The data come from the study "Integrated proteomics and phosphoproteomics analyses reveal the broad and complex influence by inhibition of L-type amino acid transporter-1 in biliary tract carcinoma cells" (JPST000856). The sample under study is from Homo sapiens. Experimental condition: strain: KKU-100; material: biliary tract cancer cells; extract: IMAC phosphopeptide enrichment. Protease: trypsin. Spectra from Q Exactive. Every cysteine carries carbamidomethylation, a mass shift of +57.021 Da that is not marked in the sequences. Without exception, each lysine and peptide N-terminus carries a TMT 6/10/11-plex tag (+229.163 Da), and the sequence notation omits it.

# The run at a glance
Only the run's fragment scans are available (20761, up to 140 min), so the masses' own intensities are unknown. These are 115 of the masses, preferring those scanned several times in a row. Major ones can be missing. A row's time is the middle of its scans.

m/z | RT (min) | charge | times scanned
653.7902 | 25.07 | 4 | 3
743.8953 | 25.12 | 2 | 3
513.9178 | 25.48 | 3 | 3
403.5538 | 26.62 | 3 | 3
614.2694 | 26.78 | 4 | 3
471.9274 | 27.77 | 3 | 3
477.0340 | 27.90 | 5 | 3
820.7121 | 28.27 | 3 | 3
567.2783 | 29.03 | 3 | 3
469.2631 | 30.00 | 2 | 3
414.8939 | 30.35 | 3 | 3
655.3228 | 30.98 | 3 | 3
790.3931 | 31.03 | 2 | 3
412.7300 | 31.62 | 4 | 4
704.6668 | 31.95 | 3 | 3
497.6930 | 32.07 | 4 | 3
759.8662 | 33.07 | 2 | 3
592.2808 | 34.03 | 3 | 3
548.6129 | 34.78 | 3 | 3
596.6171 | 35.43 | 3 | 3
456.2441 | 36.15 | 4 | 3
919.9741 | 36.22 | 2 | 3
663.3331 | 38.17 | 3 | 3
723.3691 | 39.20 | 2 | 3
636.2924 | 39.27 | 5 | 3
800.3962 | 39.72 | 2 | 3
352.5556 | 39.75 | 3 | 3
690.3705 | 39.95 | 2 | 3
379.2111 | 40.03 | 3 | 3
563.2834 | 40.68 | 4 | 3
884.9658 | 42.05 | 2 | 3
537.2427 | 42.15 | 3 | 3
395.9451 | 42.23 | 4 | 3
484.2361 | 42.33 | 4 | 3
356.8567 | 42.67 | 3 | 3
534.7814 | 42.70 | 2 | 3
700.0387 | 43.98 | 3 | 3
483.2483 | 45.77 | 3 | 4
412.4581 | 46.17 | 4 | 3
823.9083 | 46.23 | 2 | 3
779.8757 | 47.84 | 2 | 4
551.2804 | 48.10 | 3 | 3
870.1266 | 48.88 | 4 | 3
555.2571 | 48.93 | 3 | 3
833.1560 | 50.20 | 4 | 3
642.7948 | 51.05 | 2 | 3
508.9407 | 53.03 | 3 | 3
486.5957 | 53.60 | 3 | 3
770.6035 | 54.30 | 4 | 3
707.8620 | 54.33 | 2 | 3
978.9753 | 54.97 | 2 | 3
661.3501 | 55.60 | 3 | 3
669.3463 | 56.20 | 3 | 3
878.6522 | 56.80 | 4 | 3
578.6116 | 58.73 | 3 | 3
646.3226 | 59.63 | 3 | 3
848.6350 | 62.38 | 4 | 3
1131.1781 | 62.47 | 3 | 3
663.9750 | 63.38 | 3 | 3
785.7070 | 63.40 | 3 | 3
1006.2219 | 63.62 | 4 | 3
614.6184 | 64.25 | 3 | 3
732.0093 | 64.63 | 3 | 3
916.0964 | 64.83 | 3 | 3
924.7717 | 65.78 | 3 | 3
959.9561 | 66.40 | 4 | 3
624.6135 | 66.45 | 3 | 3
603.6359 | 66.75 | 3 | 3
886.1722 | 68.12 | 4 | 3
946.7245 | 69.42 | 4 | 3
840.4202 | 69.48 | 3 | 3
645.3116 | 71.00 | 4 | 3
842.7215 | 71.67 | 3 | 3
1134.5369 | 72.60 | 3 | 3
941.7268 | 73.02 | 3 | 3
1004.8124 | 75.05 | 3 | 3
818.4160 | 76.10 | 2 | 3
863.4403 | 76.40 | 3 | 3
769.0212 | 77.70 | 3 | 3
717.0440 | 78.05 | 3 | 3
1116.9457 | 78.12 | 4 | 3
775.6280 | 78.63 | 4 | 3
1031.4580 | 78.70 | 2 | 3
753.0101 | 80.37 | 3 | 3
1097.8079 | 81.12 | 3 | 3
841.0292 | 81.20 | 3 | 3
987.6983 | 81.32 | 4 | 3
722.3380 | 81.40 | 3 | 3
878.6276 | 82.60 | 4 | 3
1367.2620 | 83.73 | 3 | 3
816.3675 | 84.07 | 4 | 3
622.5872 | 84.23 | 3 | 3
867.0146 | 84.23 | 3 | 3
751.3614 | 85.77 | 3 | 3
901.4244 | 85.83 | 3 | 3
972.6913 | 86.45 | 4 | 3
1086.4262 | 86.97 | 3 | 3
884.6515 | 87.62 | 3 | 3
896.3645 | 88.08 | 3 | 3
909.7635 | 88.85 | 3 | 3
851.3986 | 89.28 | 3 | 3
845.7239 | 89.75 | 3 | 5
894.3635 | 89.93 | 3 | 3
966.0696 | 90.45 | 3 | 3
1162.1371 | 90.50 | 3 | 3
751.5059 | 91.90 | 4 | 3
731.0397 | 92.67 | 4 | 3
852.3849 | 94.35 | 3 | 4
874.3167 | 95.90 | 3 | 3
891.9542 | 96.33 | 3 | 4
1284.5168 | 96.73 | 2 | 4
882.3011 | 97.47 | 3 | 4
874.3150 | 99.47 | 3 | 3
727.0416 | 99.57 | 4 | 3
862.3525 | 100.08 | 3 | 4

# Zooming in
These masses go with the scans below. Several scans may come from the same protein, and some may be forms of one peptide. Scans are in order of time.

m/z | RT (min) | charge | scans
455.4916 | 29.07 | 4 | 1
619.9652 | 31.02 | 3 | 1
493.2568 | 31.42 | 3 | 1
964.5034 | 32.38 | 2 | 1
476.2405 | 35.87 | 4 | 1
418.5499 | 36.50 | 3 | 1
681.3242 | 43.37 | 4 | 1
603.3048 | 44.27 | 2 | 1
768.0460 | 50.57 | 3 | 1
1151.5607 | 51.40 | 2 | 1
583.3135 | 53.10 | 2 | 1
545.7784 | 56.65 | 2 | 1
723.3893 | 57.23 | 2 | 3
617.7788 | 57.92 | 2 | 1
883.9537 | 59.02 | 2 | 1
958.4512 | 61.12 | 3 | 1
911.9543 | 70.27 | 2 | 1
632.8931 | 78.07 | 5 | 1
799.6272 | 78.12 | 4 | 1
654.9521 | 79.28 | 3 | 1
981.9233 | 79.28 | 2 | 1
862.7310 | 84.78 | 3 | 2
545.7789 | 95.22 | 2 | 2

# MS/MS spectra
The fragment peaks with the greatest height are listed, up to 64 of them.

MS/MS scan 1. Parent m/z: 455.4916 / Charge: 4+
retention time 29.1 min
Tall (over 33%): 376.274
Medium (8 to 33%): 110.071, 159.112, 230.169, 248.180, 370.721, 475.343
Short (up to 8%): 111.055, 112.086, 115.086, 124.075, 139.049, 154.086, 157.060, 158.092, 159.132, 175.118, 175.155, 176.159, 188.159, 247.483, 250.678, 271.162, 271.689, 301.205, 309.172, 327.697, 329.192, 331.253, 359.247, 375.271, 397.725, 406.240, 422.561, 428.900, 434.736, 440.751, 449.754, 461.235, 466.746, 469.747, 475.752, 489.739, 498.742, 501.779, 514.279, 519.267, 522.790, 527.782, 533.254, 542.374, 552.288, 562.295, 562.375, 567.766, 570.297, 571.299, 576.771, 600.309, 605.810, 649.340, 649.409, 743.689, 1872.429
Suggested sequence: RRES(ph)ASSSSSVK
ID confidence: 0.99
Interpreted peaks:
y1 +K: 376.27
y2 +V: 475.34
y3 +S: 562.38
y4 +S: 649.41
b2 +RR: 542.37
b2^2+: 271.69
b6^2+: 498.74
y1-17: 359.25
b3-17^2+: 327.70
b4-98^2+: 370.72
b5-98^2+: 406.24
b6-98^2+: 449.75
b6-18^2+: 489.74
b7-18^2+: 533.25
b8-18^2+: 576.77
imm R-17: 112.09
intact tag: 230.17

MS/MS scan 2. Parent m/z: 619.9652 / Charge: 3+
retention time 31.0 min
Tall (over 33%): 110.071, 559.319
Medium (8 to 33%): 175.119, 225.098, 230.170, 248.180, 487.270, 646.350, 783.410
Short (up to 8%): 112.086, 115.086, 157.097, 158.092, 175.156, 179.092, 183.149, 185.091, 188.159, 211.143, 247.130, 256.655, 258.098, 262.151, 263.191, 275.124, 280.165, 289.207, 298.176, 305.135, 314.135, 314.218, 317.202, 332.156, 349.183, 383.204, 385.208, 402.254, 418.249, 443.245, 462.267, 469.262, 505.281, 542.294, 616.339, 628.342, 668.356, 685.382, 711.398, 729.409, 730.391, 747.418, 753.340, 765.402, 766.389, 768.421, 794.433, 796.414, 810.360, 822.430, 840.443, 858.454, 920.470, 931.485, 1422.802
Suggested sequence: STS(ph)PAGQHHSPISSR
ID confidence: 0.98
Interpreted peaks:
y1 +R: 175.12
y2 +S: 262.15
y3 +S: 349.18
y4 +I: 462.27
y5 +P: 559.32
y5^2+: 280.17
y6 +S: 646.35
y7 +H: 783.41
y8 +H: 920.47
b1 +S: 317.20
b2 +T: 418.25
b5 +S(ph)PA: 753.34
b6 +G: 810.36
y1-17: 158.09
y3-17: 332.16
y5-17: 542.29
y6-18: 628.34
y7-18: 765.40
y7-17: 766.39
y7-18^2+: 383.20
b3-98: 487.27
b7-98: 840.44
a1: 289.21
internal SP-28: 157.10
internal PI-28: 183.15
internal SP: 185.09
internal PI: 211.14
internal HS: 225.10
internal HH-28: 247.13
internal HH: 275.12
internal SPI: 298.18
internal SPIS: 385.21
imm H: 110.07
imm R-17: 112.09
intact tag: 230.17

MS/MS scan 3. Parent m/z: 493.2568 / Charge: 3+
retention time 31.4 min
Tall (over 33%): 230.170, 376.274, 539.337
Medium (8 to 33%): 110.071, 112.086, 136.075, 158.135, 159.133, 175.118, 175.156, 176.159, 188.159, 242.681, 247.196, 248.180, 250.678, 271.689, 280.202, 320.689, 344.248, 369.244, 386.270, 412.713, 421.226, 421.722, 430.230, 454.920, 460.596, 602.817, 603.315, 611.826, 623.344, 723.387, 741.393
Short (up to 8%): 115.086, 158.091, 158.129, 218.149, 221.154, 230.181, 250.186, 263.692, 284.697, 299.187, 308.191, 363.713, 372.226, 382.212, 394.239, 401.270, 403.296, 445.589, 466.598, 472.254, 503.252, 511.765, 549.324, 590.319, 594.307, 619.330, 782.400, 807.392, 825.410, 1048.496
Suggested sequence: RRDS(ph)DYK
ID confidence: 0.99
Interpreted peaks:
y1 +K: 376.27
y2 +Y: 539.34
b1 +R: 386.27
b2^2+ +R: 271.69
y4-98: 723.39
b3-17^2+: 320.69
b4-98^2+: 363.71
b5-98^2+: 421.23
parent-98^3+: 460.60
imm R-17: 112.09
imm Y: 136.08
intact tag: 230.17

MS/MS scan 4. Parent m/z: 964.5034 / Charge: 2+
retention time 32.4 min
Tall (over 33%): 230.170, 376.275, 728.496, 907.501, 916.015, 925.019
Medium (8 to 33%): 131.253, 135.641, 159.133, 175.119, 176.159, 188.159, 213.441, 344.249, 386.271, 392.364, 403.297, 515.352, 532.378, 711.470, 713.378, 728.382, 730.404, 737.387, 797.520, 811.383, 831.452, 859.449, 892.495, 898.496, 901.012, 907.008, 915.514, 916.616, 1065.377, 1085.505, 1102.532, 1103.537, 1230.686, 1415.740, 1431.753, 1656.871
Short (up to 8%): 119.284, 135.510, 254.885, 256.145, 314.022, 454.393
Suggested sequence: RNTEESSS(ph)PVRK
ID confidence: 0.95
Interpreted peaks:
y1 +K: 376.28
y2 +R: 532.38
y4 +PV: 728.50
b1 +R: 386.27
b4 +NTE: 730.40
b5 +E: 859.45
y2-17: 515.35
y4-17: 711.47
y5-98: 797.52
b4-17: 713.38
b8-98: 1102.53
a5: 831.45
parent-98^2+: 915.51
intact tag: 230.17

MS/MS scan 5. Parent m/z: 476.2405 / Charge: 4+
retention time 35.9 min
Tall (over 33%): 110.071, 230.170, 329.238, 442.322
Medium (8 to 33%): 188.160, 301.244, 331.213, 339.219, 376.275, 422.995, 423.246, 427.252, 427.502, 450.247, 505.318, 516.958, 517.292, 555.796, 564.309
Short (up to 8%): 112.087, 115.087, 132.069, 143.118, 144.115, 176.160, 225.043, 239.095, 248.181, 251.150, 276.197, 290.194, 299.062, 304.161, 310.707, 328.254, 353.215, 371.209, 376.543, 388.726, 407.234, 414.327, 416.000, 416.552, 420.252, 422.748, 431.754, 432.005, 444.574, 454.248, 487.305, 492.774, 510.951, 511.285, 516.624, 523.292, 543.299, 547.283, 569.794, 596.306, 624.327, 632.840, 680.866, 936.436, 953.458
Suggested sequence: VLHS(ph)GS(ph)RDREK
ID confidence: 0.99
Interpreted peaks:
y1 +K: 376.28
y2 +E: 505.32
y3^2+ +R: 331.21
y4^2+ +D: 388.73
b1 +V: 329.24
b2 +L: 442.32
b3^2+ +H: 290.19
y2-18: 487.31
b5-98^2+: 353.22
a1: 301.24
a2: 414.33
internal LH: 251.15
imm H: 110.07
imm R-17: 112.09
intact tag: 230.17

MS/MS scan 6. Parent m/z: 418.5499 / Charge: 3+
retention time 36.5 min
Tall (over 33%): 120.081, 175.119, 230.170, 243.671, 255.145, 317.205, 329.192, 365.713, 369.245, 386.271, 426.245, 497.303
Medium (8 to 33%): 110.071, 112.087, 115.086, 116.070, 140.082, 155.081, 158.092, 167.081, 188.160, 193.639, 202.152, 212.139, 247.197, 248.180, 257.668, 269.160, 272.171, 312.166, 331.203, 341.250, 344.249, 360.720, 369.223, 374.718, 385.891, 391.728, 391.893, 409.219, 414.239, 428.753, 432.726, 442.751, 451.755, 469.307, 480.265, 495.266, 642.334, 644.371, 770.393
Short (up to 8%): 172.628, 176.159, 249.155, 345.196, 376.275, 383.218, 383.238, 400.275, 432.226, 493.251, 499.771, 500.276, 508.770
Suggested sequence: RQFS(ph)PGPR
ID confidence: 0.99
Interpreted peaks:
y1 +R: 175.12
y2 +P: 272.17
y3 +G: 329.19
y4 +P: 426.25
b1 +R: 386.27
b1^2+: 193.64
b2^2+ +Q: 257.67
b3^2+ +F: 331.20
y1-17: 158.09
y2-17: 255.15
y3-17: 312.17
y4-17: 409.22
y5-98: 495.27
y6-98: 642.33
y7-98: 770.39
b2-17: 497.30
b2-17^2+: 249.16
b3-17: 644.37
b4-98^2+: 365.71
b5-98^2+: 414.24
b6-98^2+: 442.75
parent-98^3+: 385.89
internal PG: 155.08
imm R-17: 112.09
imm F: 120.08
intact tag: 230.17

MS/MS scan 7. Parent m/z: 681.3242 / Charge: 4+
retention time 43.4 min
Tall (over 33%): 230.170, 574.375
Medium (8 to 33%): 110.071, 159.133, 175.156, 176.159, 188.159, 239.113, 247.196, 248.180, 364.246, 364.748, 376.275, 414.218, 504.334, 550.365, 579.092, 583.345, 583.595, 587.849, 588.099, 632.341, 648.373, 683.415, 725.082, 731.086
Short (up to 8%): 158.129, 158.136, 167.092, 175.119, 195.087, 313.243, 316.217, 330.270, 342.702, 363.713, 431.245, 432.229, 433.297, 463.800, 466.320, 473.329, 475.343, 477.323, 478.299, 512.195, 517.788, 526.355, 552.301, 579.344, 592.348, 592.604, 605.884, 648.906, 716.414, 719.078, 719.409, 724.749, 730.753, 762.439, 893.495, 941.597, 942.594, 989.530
Suggested sequence: no confident match

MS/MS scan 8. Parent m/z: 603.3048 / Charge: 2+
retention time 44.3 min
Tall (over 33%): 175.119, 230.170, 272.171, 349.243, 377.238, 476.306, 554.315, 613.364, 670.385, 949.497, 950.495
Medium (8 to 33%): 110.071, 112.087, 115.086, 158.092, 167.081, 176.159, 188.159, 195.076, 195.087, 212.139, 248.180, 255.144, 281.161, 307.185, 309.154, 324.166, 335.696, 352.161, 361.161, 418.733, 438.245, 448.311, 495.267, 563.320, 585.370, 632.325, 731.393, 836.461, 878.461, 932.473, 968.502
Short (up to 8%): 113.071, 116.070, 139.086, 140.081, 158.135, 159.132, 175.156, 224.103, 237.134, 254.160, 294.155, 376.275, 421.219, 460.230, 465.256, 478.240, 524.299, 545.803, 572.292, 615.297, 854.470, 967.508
Suggested sequence: FVHGPS(ph)PR
ID confidence: 0.99
Interpreted peaks:
y1 +R: 175.12
y2 +P: 272.17
b1 +F: 377.24
b2 +V: 476.31
b3 +H: 613.36
b4 +G: 670.39
b4^2+: 335.70
y1-17: 158.09
y2-18: 254.16
y2-17: 255.14
y4-98: 438.25
y5-98: 495.27
y6-98: 632.33
y7-98: 731.39
b6-98: 836.46
b6-98^2+: 418.73
a1: 349.24
a2: 448.31
a3: 585.37
parent-98^2+: 554.32
internal HG: 195.09
internal VH: 237.13
internal VHG: 294.16
imm H: 110.07
imm R-17: 112.09
intact tag: 230.17

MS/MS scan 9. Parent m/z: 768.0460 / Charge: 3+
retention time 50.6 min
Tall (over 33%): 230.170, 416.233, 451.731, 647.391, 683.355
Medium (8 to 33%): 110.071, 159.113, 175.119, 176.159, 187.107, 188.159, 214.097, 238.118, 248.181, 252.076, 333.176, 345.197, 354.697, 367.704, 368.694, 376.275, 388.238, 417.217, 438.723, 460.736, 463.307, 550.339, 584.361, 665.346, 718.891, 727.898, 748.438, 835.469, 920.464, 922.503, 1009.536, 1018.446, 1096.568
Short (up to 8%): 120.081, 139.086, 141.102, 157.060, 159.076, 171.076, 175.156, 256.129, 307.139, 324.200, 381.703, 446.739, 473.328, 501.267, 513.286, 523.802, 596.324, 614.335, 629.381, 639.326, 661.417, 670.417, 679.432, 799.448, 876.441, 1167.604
Suggested sequence: DAPTS(ph)PASVASSSSTPSSK
ID confidence: 0.95
Interpreted peaks:
y1 +K: 376.28
y2 +S: 463.31
y3 +S: 550.34
y4 +P: 647.39
y4^2+: 324.20
y5 +T: 748.44
y6 +S: 835.47
y7 +S: 922.50
y8 +S: 1009.54
y9 +S: 1096.57
y10 +A: 1167.60
b1 +D: 345.20
b2 +A: 416.23
b3 +P: 513.29
b4 +T: 614.34
y4-18: 629.38
b4-18: 596.32
b5-98: 683.36
b8-18: 1018.45
a2: 388.24
internal AS: 159.08
internal SV-28: 159.11
internal SV: 187.11
internal PAS-18: 238.12
internal PAS: 256.13
intact tag: 230.17

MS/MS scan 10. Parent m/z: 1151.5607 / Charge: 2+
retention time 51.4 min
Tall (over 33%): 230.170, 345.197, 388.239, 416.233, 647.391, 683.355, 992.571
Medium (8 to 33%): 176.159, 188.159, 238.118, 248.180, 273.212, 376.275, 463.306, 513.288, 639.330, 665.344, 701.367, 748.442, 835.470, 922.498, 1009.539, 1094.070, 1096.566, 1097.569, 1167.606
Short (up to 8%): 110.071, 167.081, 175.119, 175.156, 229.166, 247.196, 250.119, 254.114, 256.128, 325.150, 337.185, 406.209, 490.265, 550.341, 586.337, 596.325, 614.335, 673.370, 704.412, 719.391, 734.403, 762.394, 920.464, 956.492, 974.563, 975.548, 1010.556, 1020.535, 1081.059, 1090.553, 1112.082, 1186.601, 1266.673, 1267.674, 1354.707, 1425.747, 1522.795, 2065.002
The same neutral mass as scan 9, at another charge. A modification may sit on another residue here, which would move the fragments between the two sites. Shared peaks include that scan's y3, y4, y5, y6, y7, y8, y9 and y10.
Suggested sequence: DAPTSPAS(ph)VASSSSTPSSK
ID confidence: 0.75
Could also be: DAPTS(ph)PASVASSSSTPSSK [0.25]
Too few site-determining ions to place the modification firmly.
Interpreted peaks (best match):
y1 +K: 376.28
y2 +S: 463.31
y3 +S: 550.34
y4 +P: 647.39
y5 +T: 748.44
y6 +S: 835.47
y7 +S: 922.50
y8 +S: 1009.54
y9 +S: 1096.57
y10 +A: 1167.61
y11 +V: 1266.67
b1 +D: 345.20
b2 +A: 416.23
b3 +P: 513.29
b4 +T: 614.34
b5 +S: 701.37
b4-18: 596.33
b5-18: 683.36
a2: 388.24
a4: 586.34
a5: 673.37
internal SPA-18: 238.12
internal SPA: 256.13
intact tag: 230.17
y9 M+1: 1097.57
y11 M+1: 1267.67

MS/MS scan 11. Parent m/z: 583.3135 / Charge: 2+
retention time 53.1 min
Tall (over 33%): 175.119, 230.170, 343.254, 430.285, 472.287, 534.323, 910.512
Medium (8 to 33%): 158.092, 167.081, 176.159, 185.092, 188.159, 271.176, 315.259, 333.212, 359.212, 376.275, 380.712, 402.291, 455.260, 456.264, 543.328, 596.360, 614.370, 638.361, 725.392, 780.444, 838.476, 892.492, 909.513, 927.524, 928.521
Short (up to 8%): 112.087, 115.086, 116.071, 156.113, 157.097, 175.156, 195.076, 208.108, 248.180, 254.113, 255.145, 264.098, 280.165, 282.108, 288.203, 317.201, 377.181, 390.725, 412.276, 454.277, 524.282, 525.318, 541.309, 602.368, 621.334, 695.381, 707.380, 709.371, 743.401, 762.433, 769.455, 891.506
Suggested sequence: LSPS(ph)PSLR
ID confidence: 0.90
Could also be: LSPSPS(ph)LR [0.05]
Too few site-determining ions to place the modification firmly.
Interpreted peaks (best match):
y1 +R: 175.12
y2 +L: 288.20
y4 +PS: 472.29
b1 +L: 343.25
b2 +S: 430.29
y1-17: 158.09
y2-17: 271.18
y4-18: 454.28
y4-17: 455.26
y5-98: 541.31
y6-98: 638.36
y7-98: 725.39
b2-18: 412.28
b4-98: 596.36
b6-98: 780.44
a1: 315.26
a2: 402.29
parent-98^2+: 534.32
internal SP-28: 157.10
internal SP-18: 167.08
internal SP: 185.09
imm R-17: 112.09
intact tag: 230.17

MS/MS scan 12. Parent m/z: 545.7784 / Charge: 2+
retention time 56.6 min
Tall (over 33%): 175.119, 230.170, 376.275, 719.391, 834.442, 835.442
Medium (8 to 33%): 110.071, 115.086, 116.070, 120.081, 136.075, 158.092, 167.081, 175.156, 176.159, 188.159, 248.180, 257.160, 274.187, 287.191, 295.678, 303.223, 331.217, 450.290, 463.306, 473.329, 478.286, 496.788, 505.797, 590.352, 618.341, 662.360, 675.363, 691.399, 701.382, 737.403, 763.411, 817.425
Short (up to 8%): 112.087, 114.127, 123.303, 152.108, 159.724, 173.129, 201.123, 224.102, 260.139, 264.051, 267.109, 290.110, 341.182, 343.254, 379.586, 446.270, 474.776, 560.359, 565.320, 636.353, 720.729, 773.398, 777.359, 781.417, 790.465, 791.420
Suggested sequence: TFSAT(ph)VR
ID confidence: 0.85
Could also be: TFS(ph)ATVR [0.10]
Too few site-determining ions to place the modification firmly.
Interpreted peaks (best match):
y1 +R: 175.12
y2 +V: 274.19
b1 +T: 331.22
b2 +F: 478.29
b3 +S: 565.32
b4 +A: 636.35
y1-17: 158.09
y2-17: 257.16
y6-98: 662.36
b4-18: 618.34
b5-98: 719.39
a1: 303.22
a2: 450.29
parent-98^2+: 496.79
imm R-17: 112.09
imm F: 120.08
intact tag: 230.17

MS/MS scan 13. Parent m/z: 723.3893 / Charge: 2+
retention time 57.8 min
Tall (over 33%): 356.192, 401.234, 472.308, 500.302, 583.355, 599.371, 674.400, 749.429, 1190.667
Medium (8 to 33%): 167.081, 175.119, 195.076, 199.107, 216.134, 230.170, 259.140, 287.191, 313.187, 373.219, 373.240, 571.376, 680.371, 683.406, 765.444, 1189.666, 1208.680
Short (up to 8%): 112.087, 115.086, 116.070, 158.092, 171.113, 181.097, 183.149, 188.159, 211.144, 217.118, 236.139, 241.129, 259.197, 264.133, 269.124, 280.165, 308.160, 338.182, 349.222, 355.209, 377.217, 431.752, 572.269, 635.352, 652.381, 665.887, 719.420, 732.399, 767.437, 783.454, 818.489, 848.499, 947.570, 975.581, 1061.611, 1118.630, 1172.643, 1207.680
Suggested sequence: GNVVPS(ph)PLPTR
ID confidence: 0.99
Interpreted peaks:
y1 +R: 175.12
y3 +PT: 373.22
y5 +PL: 583.36
b1 +G: 287.19
b2 +N: 401.23
b3 +V: 500.30
b4 +V: 599.37
y1-17: 158.09
y2-17: 259.14
y3-18: 355.21
y3-17: 356.19
y6-98: 652.38
y7-98: 749.43
y8-98: 848.50
y9-98: 947.57
y10-98: 1061.61
b6-98: 765.44
b8-98: 975.58
a1: 259.20
a2: 373.24
a3: 472.31
a4: 571.38
parent-98^2+: 674.40
internal PT-28: 171.11
internal PT-18: 181.10
internal PL-28: 183.15
internal PT: 199.11
internal PL: 211.14
internal NVV: 313.19
imm R-17: 112.09
intact tag: 230.17

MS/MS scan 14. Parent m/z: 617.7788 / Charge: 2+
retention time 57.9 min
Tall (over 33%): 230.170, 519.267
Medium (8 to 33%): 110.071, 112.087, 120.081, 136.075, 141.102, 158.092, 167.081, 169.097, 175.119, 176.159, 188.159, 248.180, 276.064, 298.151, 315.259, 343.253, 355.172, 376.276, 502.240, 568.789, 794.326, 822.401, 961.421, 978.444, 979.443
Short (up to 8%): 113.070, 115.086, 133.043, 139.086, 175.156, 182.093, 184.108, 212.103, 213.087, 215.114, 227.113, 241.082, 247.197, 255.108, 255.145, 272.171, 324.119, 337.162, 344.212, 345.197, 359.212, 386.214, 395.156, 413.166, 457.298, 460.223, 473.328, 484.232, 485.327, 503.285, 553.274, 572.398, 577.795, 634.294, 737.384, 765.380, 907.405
Suggested sequence: ICDFGAS(ph)R
ID confidence: 0.90
Interpreted peaks:
y1 +R: 175.12
b1 +I: 343.25
b2 +C: 503.29
b4 +DF: 765.38
b5 +G: 822.40
y1-17: 158.09
y5-98: 519.27
y6-98: 634.29
y7-98: 794.33
a1: 315.26
a4: 737.38
parent-98^2+: 568.79
imm R-17: 112.09
imm F: 120.08
imm C(cam): 133.04
intact tag: 230.17

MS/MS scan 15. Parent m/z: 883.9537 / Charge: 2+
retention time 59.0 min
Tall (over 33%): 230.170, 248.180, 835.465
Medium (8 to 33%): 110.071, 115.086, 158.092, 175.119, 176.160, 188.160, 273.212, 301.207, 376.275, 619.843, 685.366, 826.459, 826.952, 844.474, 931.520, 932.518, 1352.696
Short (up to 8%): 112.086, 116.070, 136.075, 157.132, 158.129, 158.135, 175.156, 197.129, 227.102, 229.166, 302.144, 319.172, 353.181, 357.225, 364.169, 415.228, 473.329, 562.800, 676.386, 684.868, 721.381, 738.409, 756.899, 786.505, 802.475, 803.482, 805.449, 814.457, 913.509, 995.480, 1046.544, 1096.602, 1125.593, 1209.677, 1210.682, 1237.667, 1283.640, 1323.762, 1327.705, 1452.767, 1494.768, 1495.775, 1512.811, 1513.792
Suggested sequence: APS(ph)RDEGSLLLGSR
ID confidence: 0.99
Interpreted peaks:
y1 +R: 175.12
y3 +GS: 319.17
y8: 802.48
y9 +E: 931.52
y10 +D: 1046.54
b1 +A: 301.21
y1-17: 158.09
y3-17: 302.14
y4-17: 415.23
y9-18: 913.51
y13-98^2+: 684.87
b5-98: 738.41
b9-98^2+: 562.80
b10-98: 1237.67
a1: 273.21
imm R-17: 112.09
intact tag: 230.17

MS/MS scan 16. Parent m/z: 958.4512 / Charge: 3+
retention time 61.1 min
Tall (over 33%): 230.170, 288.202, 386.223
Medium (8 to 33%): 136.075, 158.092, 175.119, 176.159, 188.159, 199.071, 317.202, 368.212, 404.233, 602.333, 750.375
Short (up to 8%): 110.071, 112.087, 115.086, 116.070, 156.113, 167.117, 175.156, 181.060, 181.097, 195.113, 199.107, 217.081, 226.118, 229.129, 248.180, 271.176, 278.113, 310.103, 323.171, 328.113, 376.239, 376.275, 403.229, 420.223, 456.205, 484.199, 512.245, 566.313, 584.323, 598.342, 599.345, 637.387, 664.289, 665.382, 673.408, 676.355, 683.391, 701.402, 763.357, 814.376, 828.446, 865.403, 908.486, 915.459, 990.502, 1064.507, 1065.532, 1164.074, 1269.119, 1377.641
Suggested sequence: SSPTVYNSPT(ph)DKEDYM(ox)TDLR
ID confidence: 0.40
Could also be: SSPTVYNS(ph)PTDKEDYM(ox)TDLR [0.25]; SSPTVYNSPTDKEDY(ph)M(ox)TDLR [0.10]; SSPTVY(ph)NSPTDKEDYM(ox)TDLR [0.05]
Too few site-determining ions to place the modification firmly.
Interpreted peaks (best match):
y1 +R: 175.12
y2 +L: 288.20
y3 +D: 403.23
y6 +YM(ox)T: 814.38
b1 +S: 317.20
b2 +S: 404.23
b4 +PT: 602.33
b5 +V: 701.40
b8 +YNS: 1065.53
y1-17: 158.09
y2-17: 271.18
y6-64: 750.38
y7-64: 865.40
b2-18: 386.22
b4-18: 584.32
b5-18: 683.39
a2: 376.24
a5: 673.41
internal PT-18: 181.10
internal TD-18: 199.07
internal PT: 199.11
internal TD: 217.08
internal YN: 278.11
imm R-17: 112.09
imm Y: 136.08
intact tag: 230.17

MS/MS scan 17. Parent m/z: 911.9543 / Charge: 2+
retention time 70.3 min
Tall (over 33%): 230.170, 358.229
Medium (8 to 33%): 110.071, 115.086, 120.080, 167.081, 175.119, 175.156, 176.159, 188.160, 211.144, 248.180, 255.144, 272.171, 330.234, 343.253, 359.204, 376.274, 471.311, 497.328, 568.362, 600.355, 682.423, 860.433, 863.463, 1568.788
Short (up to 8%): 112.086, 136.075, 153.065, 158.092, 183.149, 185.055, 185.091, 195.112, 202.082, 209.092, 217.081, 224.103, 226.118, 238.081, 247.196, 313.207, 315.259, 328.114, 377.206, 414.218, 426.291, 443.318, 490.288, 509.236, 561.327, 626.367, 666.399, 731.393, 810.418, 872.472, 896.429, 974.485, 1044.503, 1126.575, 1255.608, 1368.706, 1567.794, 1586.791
Suggested sequence: QLEMENS(ph)PLLSPR
ID confidence: 0.99
Interpreted peaks:
y1 +R: 175.12
y2 +P: 272.17
y3 +S: 359.20
y6 +PLL: 682.42
b1 +Q: 358.23
b2 +L: 471.31
b3 +E: 600.36
b4 +M: 731.39
b5 +E: 860.43
b6 +N: 974.49
y1-17: 158.09
y2-17: 255.14
a1: 330.23
a2: 443.32
imm R-17: 112.09
intact tag: 230.17

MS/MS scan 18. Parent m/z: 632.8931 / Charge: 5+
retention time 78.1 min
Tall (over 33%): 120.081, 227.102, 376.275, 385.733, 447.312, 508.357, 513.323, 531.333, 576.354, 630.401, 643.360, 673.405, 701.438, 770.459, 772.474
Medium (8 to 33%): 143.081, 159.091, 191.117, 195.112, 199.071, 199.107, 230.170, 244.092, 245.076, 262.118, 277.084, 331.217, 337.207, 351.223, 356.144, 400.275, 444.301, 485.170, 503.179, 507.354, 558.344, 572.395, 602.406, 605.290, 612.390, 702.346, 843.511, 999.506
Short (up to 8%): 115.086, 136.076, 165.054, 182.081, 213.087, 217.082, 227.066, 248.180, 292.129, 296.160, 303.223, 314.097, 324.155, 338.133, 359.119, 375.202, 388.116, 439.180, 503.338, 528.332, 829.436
Suggested sequence: TLSVAAAFNEDEDS(ph)EPEEM(ox)PPEAK
ID confidence: 0.99
Interpreted peaks:
y1 +K: 376.28
y2 +A: 447.31
y3 +E: 576.35
y4 +P: 673.41
y4^2+: 337.21
y5 +P: 770.46
y5^2+: 385.73
b1 +T: 331.22
b2 +L: 444.30
b3 +S: 531.33
b4 +V: 630.40
b5 +A: 701.44
b6 +A: 772.47
b7 +A: 843.51
y3-18: 558.34
b3-18: 513.32
b4-18: 612.39
a1: 303.22
a3: 503.34
a4: 602.41
internal AA-28: 115.09
internal AA: 143.08
internal PP: 195.11
internal EP-28: 199.11
internal ED-28: 217.08
internal ED-18: 227.07
internal EP: 227.10
internal NE: 244.09
internal ED: 245.08
internal FN: 262.12
internal EM(ox): 277.08
internal PPE: 324.16
internal EPE-18: 338.13
internal EPE: 356.14
internal NED: 359.12
internal PEEM(ox): 503.18
imm F: 120.08
intact tag: 230.17

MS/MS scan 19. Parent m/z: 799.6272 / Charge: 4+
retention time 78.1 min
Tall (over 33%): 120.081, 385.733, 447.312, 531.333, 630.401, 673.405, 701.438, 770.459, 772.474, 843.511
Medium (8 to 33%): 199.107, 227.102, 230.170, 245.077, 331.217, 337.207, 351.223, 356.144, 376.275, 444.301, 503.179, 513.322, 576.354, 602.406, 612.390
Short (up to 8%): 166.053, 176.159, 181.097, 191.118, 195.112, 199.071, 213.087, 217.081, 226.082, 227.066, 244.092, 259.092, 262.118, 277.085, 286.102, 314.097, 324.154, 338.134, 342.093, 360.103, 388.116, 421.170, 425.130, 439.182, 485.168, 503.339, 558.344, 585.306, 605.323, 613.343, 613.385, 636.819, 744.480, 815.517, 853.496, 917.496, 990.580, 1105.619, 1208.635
Against scan 18, this peptide measures about 35.05 Da heavier. Recurring here: scan 18's b1, b2, b3, b4, b5, b6 and b7.
Suggested sequence: TLSVAAAFNEDEDSEPEEMPPEAKM
ID confidence: 0.90
Interpreted peaks:
b1 +T: 331.22
b2 +L: 444.30
b3 +S: 531.33
b4 +V: 630.40
b5 +A: 701.44
b6 +A: 772.47
b7 +A: 843.51
b8 +F: 990.58
b3-18: 513.32
b4-18: 612.39
a3: 503.34
a4: 602.41
a6: 744.48
a7: 815.52
internal PP: 195.11
internal SE-18: 199.07
internal EP-28: 199.11
internal SE: 217.08
internal NE-18: 226.08
internal ED-18: 227.07
internal EP: 227.10
internal NE: 244.09
internal ED: 245.08
internal EE: 259.09
internal FN: 262.12
internal PPE: 324.15
internal EPE-18: 338.13
internal DED-18: 342.09
internal EPE: 356.14
internal DED: 360.10
internal EAK: 558.34
imm F: 120.08
intact tag: 230.17

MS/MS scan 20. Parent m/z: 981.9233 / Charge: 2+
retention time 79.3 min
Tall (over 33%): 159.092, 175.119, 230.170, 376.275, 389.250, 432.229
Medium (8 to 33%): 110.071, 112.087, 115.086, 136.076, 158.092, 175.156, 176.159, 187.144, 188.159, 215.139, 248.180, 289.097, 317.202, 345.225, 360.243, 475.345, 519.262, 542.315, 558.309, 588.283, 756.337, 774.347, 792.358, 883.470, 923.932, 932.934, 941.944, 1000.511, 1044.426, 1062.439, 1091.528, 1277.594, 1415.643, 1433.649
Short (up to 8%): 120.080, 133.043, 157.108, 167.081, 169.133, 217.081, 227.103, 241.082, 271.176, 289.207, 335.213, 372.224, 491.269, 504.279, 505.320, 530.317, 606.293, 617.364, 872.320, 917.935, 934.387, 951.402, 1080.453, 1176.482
Suggested sequence: SDSS(ph)ADCQWLDTLR
ID confidence: 0.98
Interpreted peaks:
y1 +R: 175.12
y3 +TL: 389.25
y4 +D: 504.28
y5 +L: 617.36
y8 +CQW: 1091.53
y10 +AD: 1277.59
b1 +S: 317.20
b2 +D: 432.23
b3 +S: 519.26
b6 +S(ph)AD: 872.32
y1-18: 157.11
y1-17: 158.09
y2-17: 271.18
y3-17: 372.22
y12-98: 1433.65
b4-98: 588.28
b6-98: 774.35
b8-98: 1062.44
a1: 289.21
a3: 491.27
parent-98^2+: 932.93
internal TL-28: 187.14
internal TL: 215.14
internal DT: 217.08
internal CQ: 289.10
imm R-17: 112.09
imm C(cam): 133.04
imm W: 159.09
intact tag: 230.17

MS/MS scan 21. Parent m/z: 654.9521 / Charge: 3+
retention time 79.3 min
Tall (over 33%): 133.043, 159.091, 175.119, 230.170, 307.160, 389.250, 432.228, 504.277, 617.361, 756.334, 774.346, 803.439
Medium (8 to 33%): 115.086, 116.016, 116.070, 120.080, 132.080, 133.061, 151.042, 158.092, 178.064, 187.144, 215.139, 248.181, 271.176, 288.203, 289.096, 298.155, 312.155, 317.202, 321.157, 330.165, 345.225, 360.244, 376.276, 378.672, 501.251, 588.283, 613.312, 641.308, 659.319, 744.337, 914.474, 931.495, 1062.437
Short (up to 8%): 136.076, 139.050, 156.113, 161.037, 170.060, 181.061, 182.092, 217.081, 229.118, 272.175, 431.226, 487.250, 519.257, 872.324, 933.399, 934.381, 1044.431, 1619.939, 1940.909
Same neutral mass as scan 20, in a different charge state and at about the same time. Recurring here: scan 20's b1, b2, b3, b6, y1, y3, y4 and y5.
Suggested sequence: SDSS(ph)ADCQWLDTLR
ID confidence: 0.85
Could also be: SDS(ph)SADCQWLDTLR [0.10]
Too few site-determining ions to place the modification firmly.
Interpreted peaks (best match):
y1 +R: 175.12
y2 +L: 288.20
y3 +T: 389.25
y4 +D: 504.28
y5 +L: 617.36
y6 +W: 803.44
y7 +Q: 931.50
b1 +S: 317.20
b2 +D: 432.23
b3 +S: 519.26
b6 +S(ph)AD: 872.32
y1-17: 158.09
y2-17: 271.18
y4-17: 487.25
y7-17: 914.47
b3-18: 501.25
b4-98: 588.28
b5-98: 659.32
b6-98: 774.35
b7-98: 934.38
b8-98: 1062.44
internal TL-28: 187.14
internal TL: 215.14
internal DT: 217.08
internal LD: 229.12
internal CQ: 289.10
internal LDT-18: 312.16
internal LDT: 330.17
imm C(cam): 133.04
imm W: 159.09
intact tag: 230.17

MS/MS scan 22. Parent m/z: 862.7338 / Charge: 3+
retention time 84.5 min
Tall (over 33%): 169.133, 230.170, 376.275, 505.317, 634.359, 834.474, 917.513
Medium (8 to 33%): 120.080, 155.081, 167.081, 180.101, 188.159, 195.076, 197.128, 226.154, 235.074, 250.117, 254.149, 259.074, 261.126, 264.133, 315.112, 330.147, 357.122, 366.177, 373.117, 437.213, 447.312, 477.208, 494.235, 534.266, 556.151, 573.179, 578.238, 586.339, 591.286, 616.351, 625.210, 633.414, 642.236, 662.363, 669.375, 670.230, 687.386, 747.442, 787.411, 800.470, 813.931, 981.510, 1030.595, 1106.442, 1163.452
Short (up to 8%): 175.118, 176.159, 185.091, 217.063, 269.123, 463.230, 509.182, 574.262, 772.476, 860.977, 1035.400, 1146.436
Suggested sequence: NLETLPS(ph)FS(ph)SDEEDSVAK
ID confidence: 0.40
Could also be: NLETLPS(ph)FSS(ph)DEEDSVAK [0.35]; NLETLPSFS(ph)S(ph)DEEDSVAK [0.15]
Too few site-determining ions to place the modification firmly.
Interpreted peaks (best match):
y1 +K: 376.28
y2 +A: 447.31
y4 +SV: 633.41
b3 +NLE: 586.34
b4 +T: 687.39
b5 +L: 800.47
b4-18: 669.38
a5: 772.48
imm F: 120.08
intact tag: 230.17

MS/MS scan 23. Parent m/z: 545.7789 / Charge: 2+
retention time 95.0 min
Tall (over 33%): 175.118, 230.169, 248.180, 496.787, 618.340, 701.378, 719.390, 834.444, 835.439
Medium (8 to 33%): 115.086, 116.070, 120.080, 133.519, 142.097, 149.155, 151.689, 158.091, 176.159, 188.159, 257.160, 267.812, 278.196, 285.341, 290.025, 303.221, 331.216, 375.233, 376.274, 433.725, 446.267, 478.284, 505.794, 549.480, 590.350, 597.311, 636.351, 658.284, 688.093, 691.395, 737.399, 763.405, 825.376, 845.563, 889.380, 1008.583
Same precursor as scan 12, but 38 min later. A modification may sit on another residue here, which would move the fragments between the two sites. The peaks in common include scan 12's b1, b2 and y1.
Suggested sequence: TFS(ph)ATVR
ID confidence: 0.98
Interpreted peaks:
y1 +R: 175.12
y3 +TV: 375.23
y4 +A: 446.27
b1 +T: 331.22
b2 +F: 478.28
y1-17: 158.09
y2-17: 257.16
b4-98: 618.34
b5-98: 719.39
a1: 303.22
parent-98^2+: 496.79
imm F: 120.08
intact tag: 230.17

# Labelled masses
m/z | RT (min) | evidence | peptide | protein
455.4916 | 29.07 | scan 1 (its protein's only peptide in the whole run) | RRES(ph)ASSSSSVK | DMAP1 (rests on one peptide)
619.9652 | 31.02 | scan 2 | STS(ph)PAGQHHSPISSR | ZC3H13
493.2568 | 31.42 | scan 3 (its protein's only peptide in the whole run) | RRDS(ph)DYK | RBM5 (rests on one peptide)
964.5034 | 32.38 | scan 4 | RNTEESSS(ph)PVRK | ZC3H13
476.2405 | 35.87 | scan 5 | VLHS(ph)GS(ph)RDREK | ZC3H13
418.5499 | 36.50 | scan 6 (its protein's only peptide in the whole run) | RQFS(ph)PGPR | NBEA (rests on one peptide)
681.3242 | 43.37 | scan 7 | not assigned | -
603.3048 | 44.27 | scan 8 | FVHGPS(ph)PR | ZC3H13
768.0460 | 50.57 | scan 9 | DAPTS(ph)PASVASSSSTPSSK | TLE3
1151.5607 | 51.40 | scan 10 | DAPTSPAS(ph)VASSSSTPSSK (site uncertain) | TLE3
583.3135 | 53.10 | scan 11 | LSPS(ph)PSLR (site uncertain) | ZC3H13
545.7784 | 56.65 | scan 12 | TFSAT(ph)VR (site uncertain) | CARHSP1
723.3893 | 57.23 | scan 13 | GNVVPS(ph)PLPTR | CARHSP1
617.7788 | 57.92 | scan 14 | ICDFGAS(ph)R | MAP3K20
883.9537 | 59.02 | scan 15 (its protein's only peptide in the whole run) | APS(ph)RDEGSLLLGSR | LRRC41 (rests on one peptide)
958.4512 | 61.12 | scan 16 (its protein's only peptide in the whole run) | SSPTVYNSPT(ph)DKEDYM(ox)TDLR (only a guess) | TMEM209, if the peptide is right (rests on one peptide)
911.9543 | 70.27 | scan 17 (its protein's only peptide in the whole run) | QLEMENS(ph)PLLSPR | EPB41L5 (rests on one peptide)
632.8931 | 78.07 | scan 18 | TLSVAAAFNEDEDS(ph)EPEEM(ox)PPEAK | PCNP
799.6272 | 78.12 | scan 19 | TLSVAAAFNEDEDSEPEEMPPEAKM | PCNP
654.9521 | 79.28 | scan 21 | SDSS(ph)ADCQWLDTLR (site uncertain) | MAP3K20
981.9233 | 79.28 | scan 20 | SDSS(ph)ADCQWLDTLR | MAP3K20
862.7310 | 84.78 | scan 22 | NLETLPS(ph)FS(ph)SDEEDSVAK (site uncertain) | PRR12
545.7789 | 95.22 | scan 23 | TFS(ph)ATVR | CARHSP1

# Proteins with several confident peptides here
- Scans 2, 4, 5, 8 and 11: 5 peptides of Zinc finger CCCH domain-containing protein 13 (ZC3H13, Q5T200). These scans cover residues 59-66, 103-114, 206-213, 316-330 and 1227-1237 of its 1668 residues.
- Scans 12, 13 and 23: 2 peptides of Calcium-regulated heat-stable protein 1 (CARHSP1, Q9Y2V2). These scans cover residues 36-46 and 50-56 of its 147 residues.
- Scans 14, 20 and 21: 2 peptides of Mitogen-activated protein kinase kinase kinase 20 (MAP3K20, Q9NYL2). These scans cover residues 149-156 and 565-578 of its 800 residues.
- Scans 18 and 19: 2 peptides of PEST proteolytic signal-containing nuclear protein (PCNP, Q8WW12). These scans cover residues 106-130 of its 178 residues.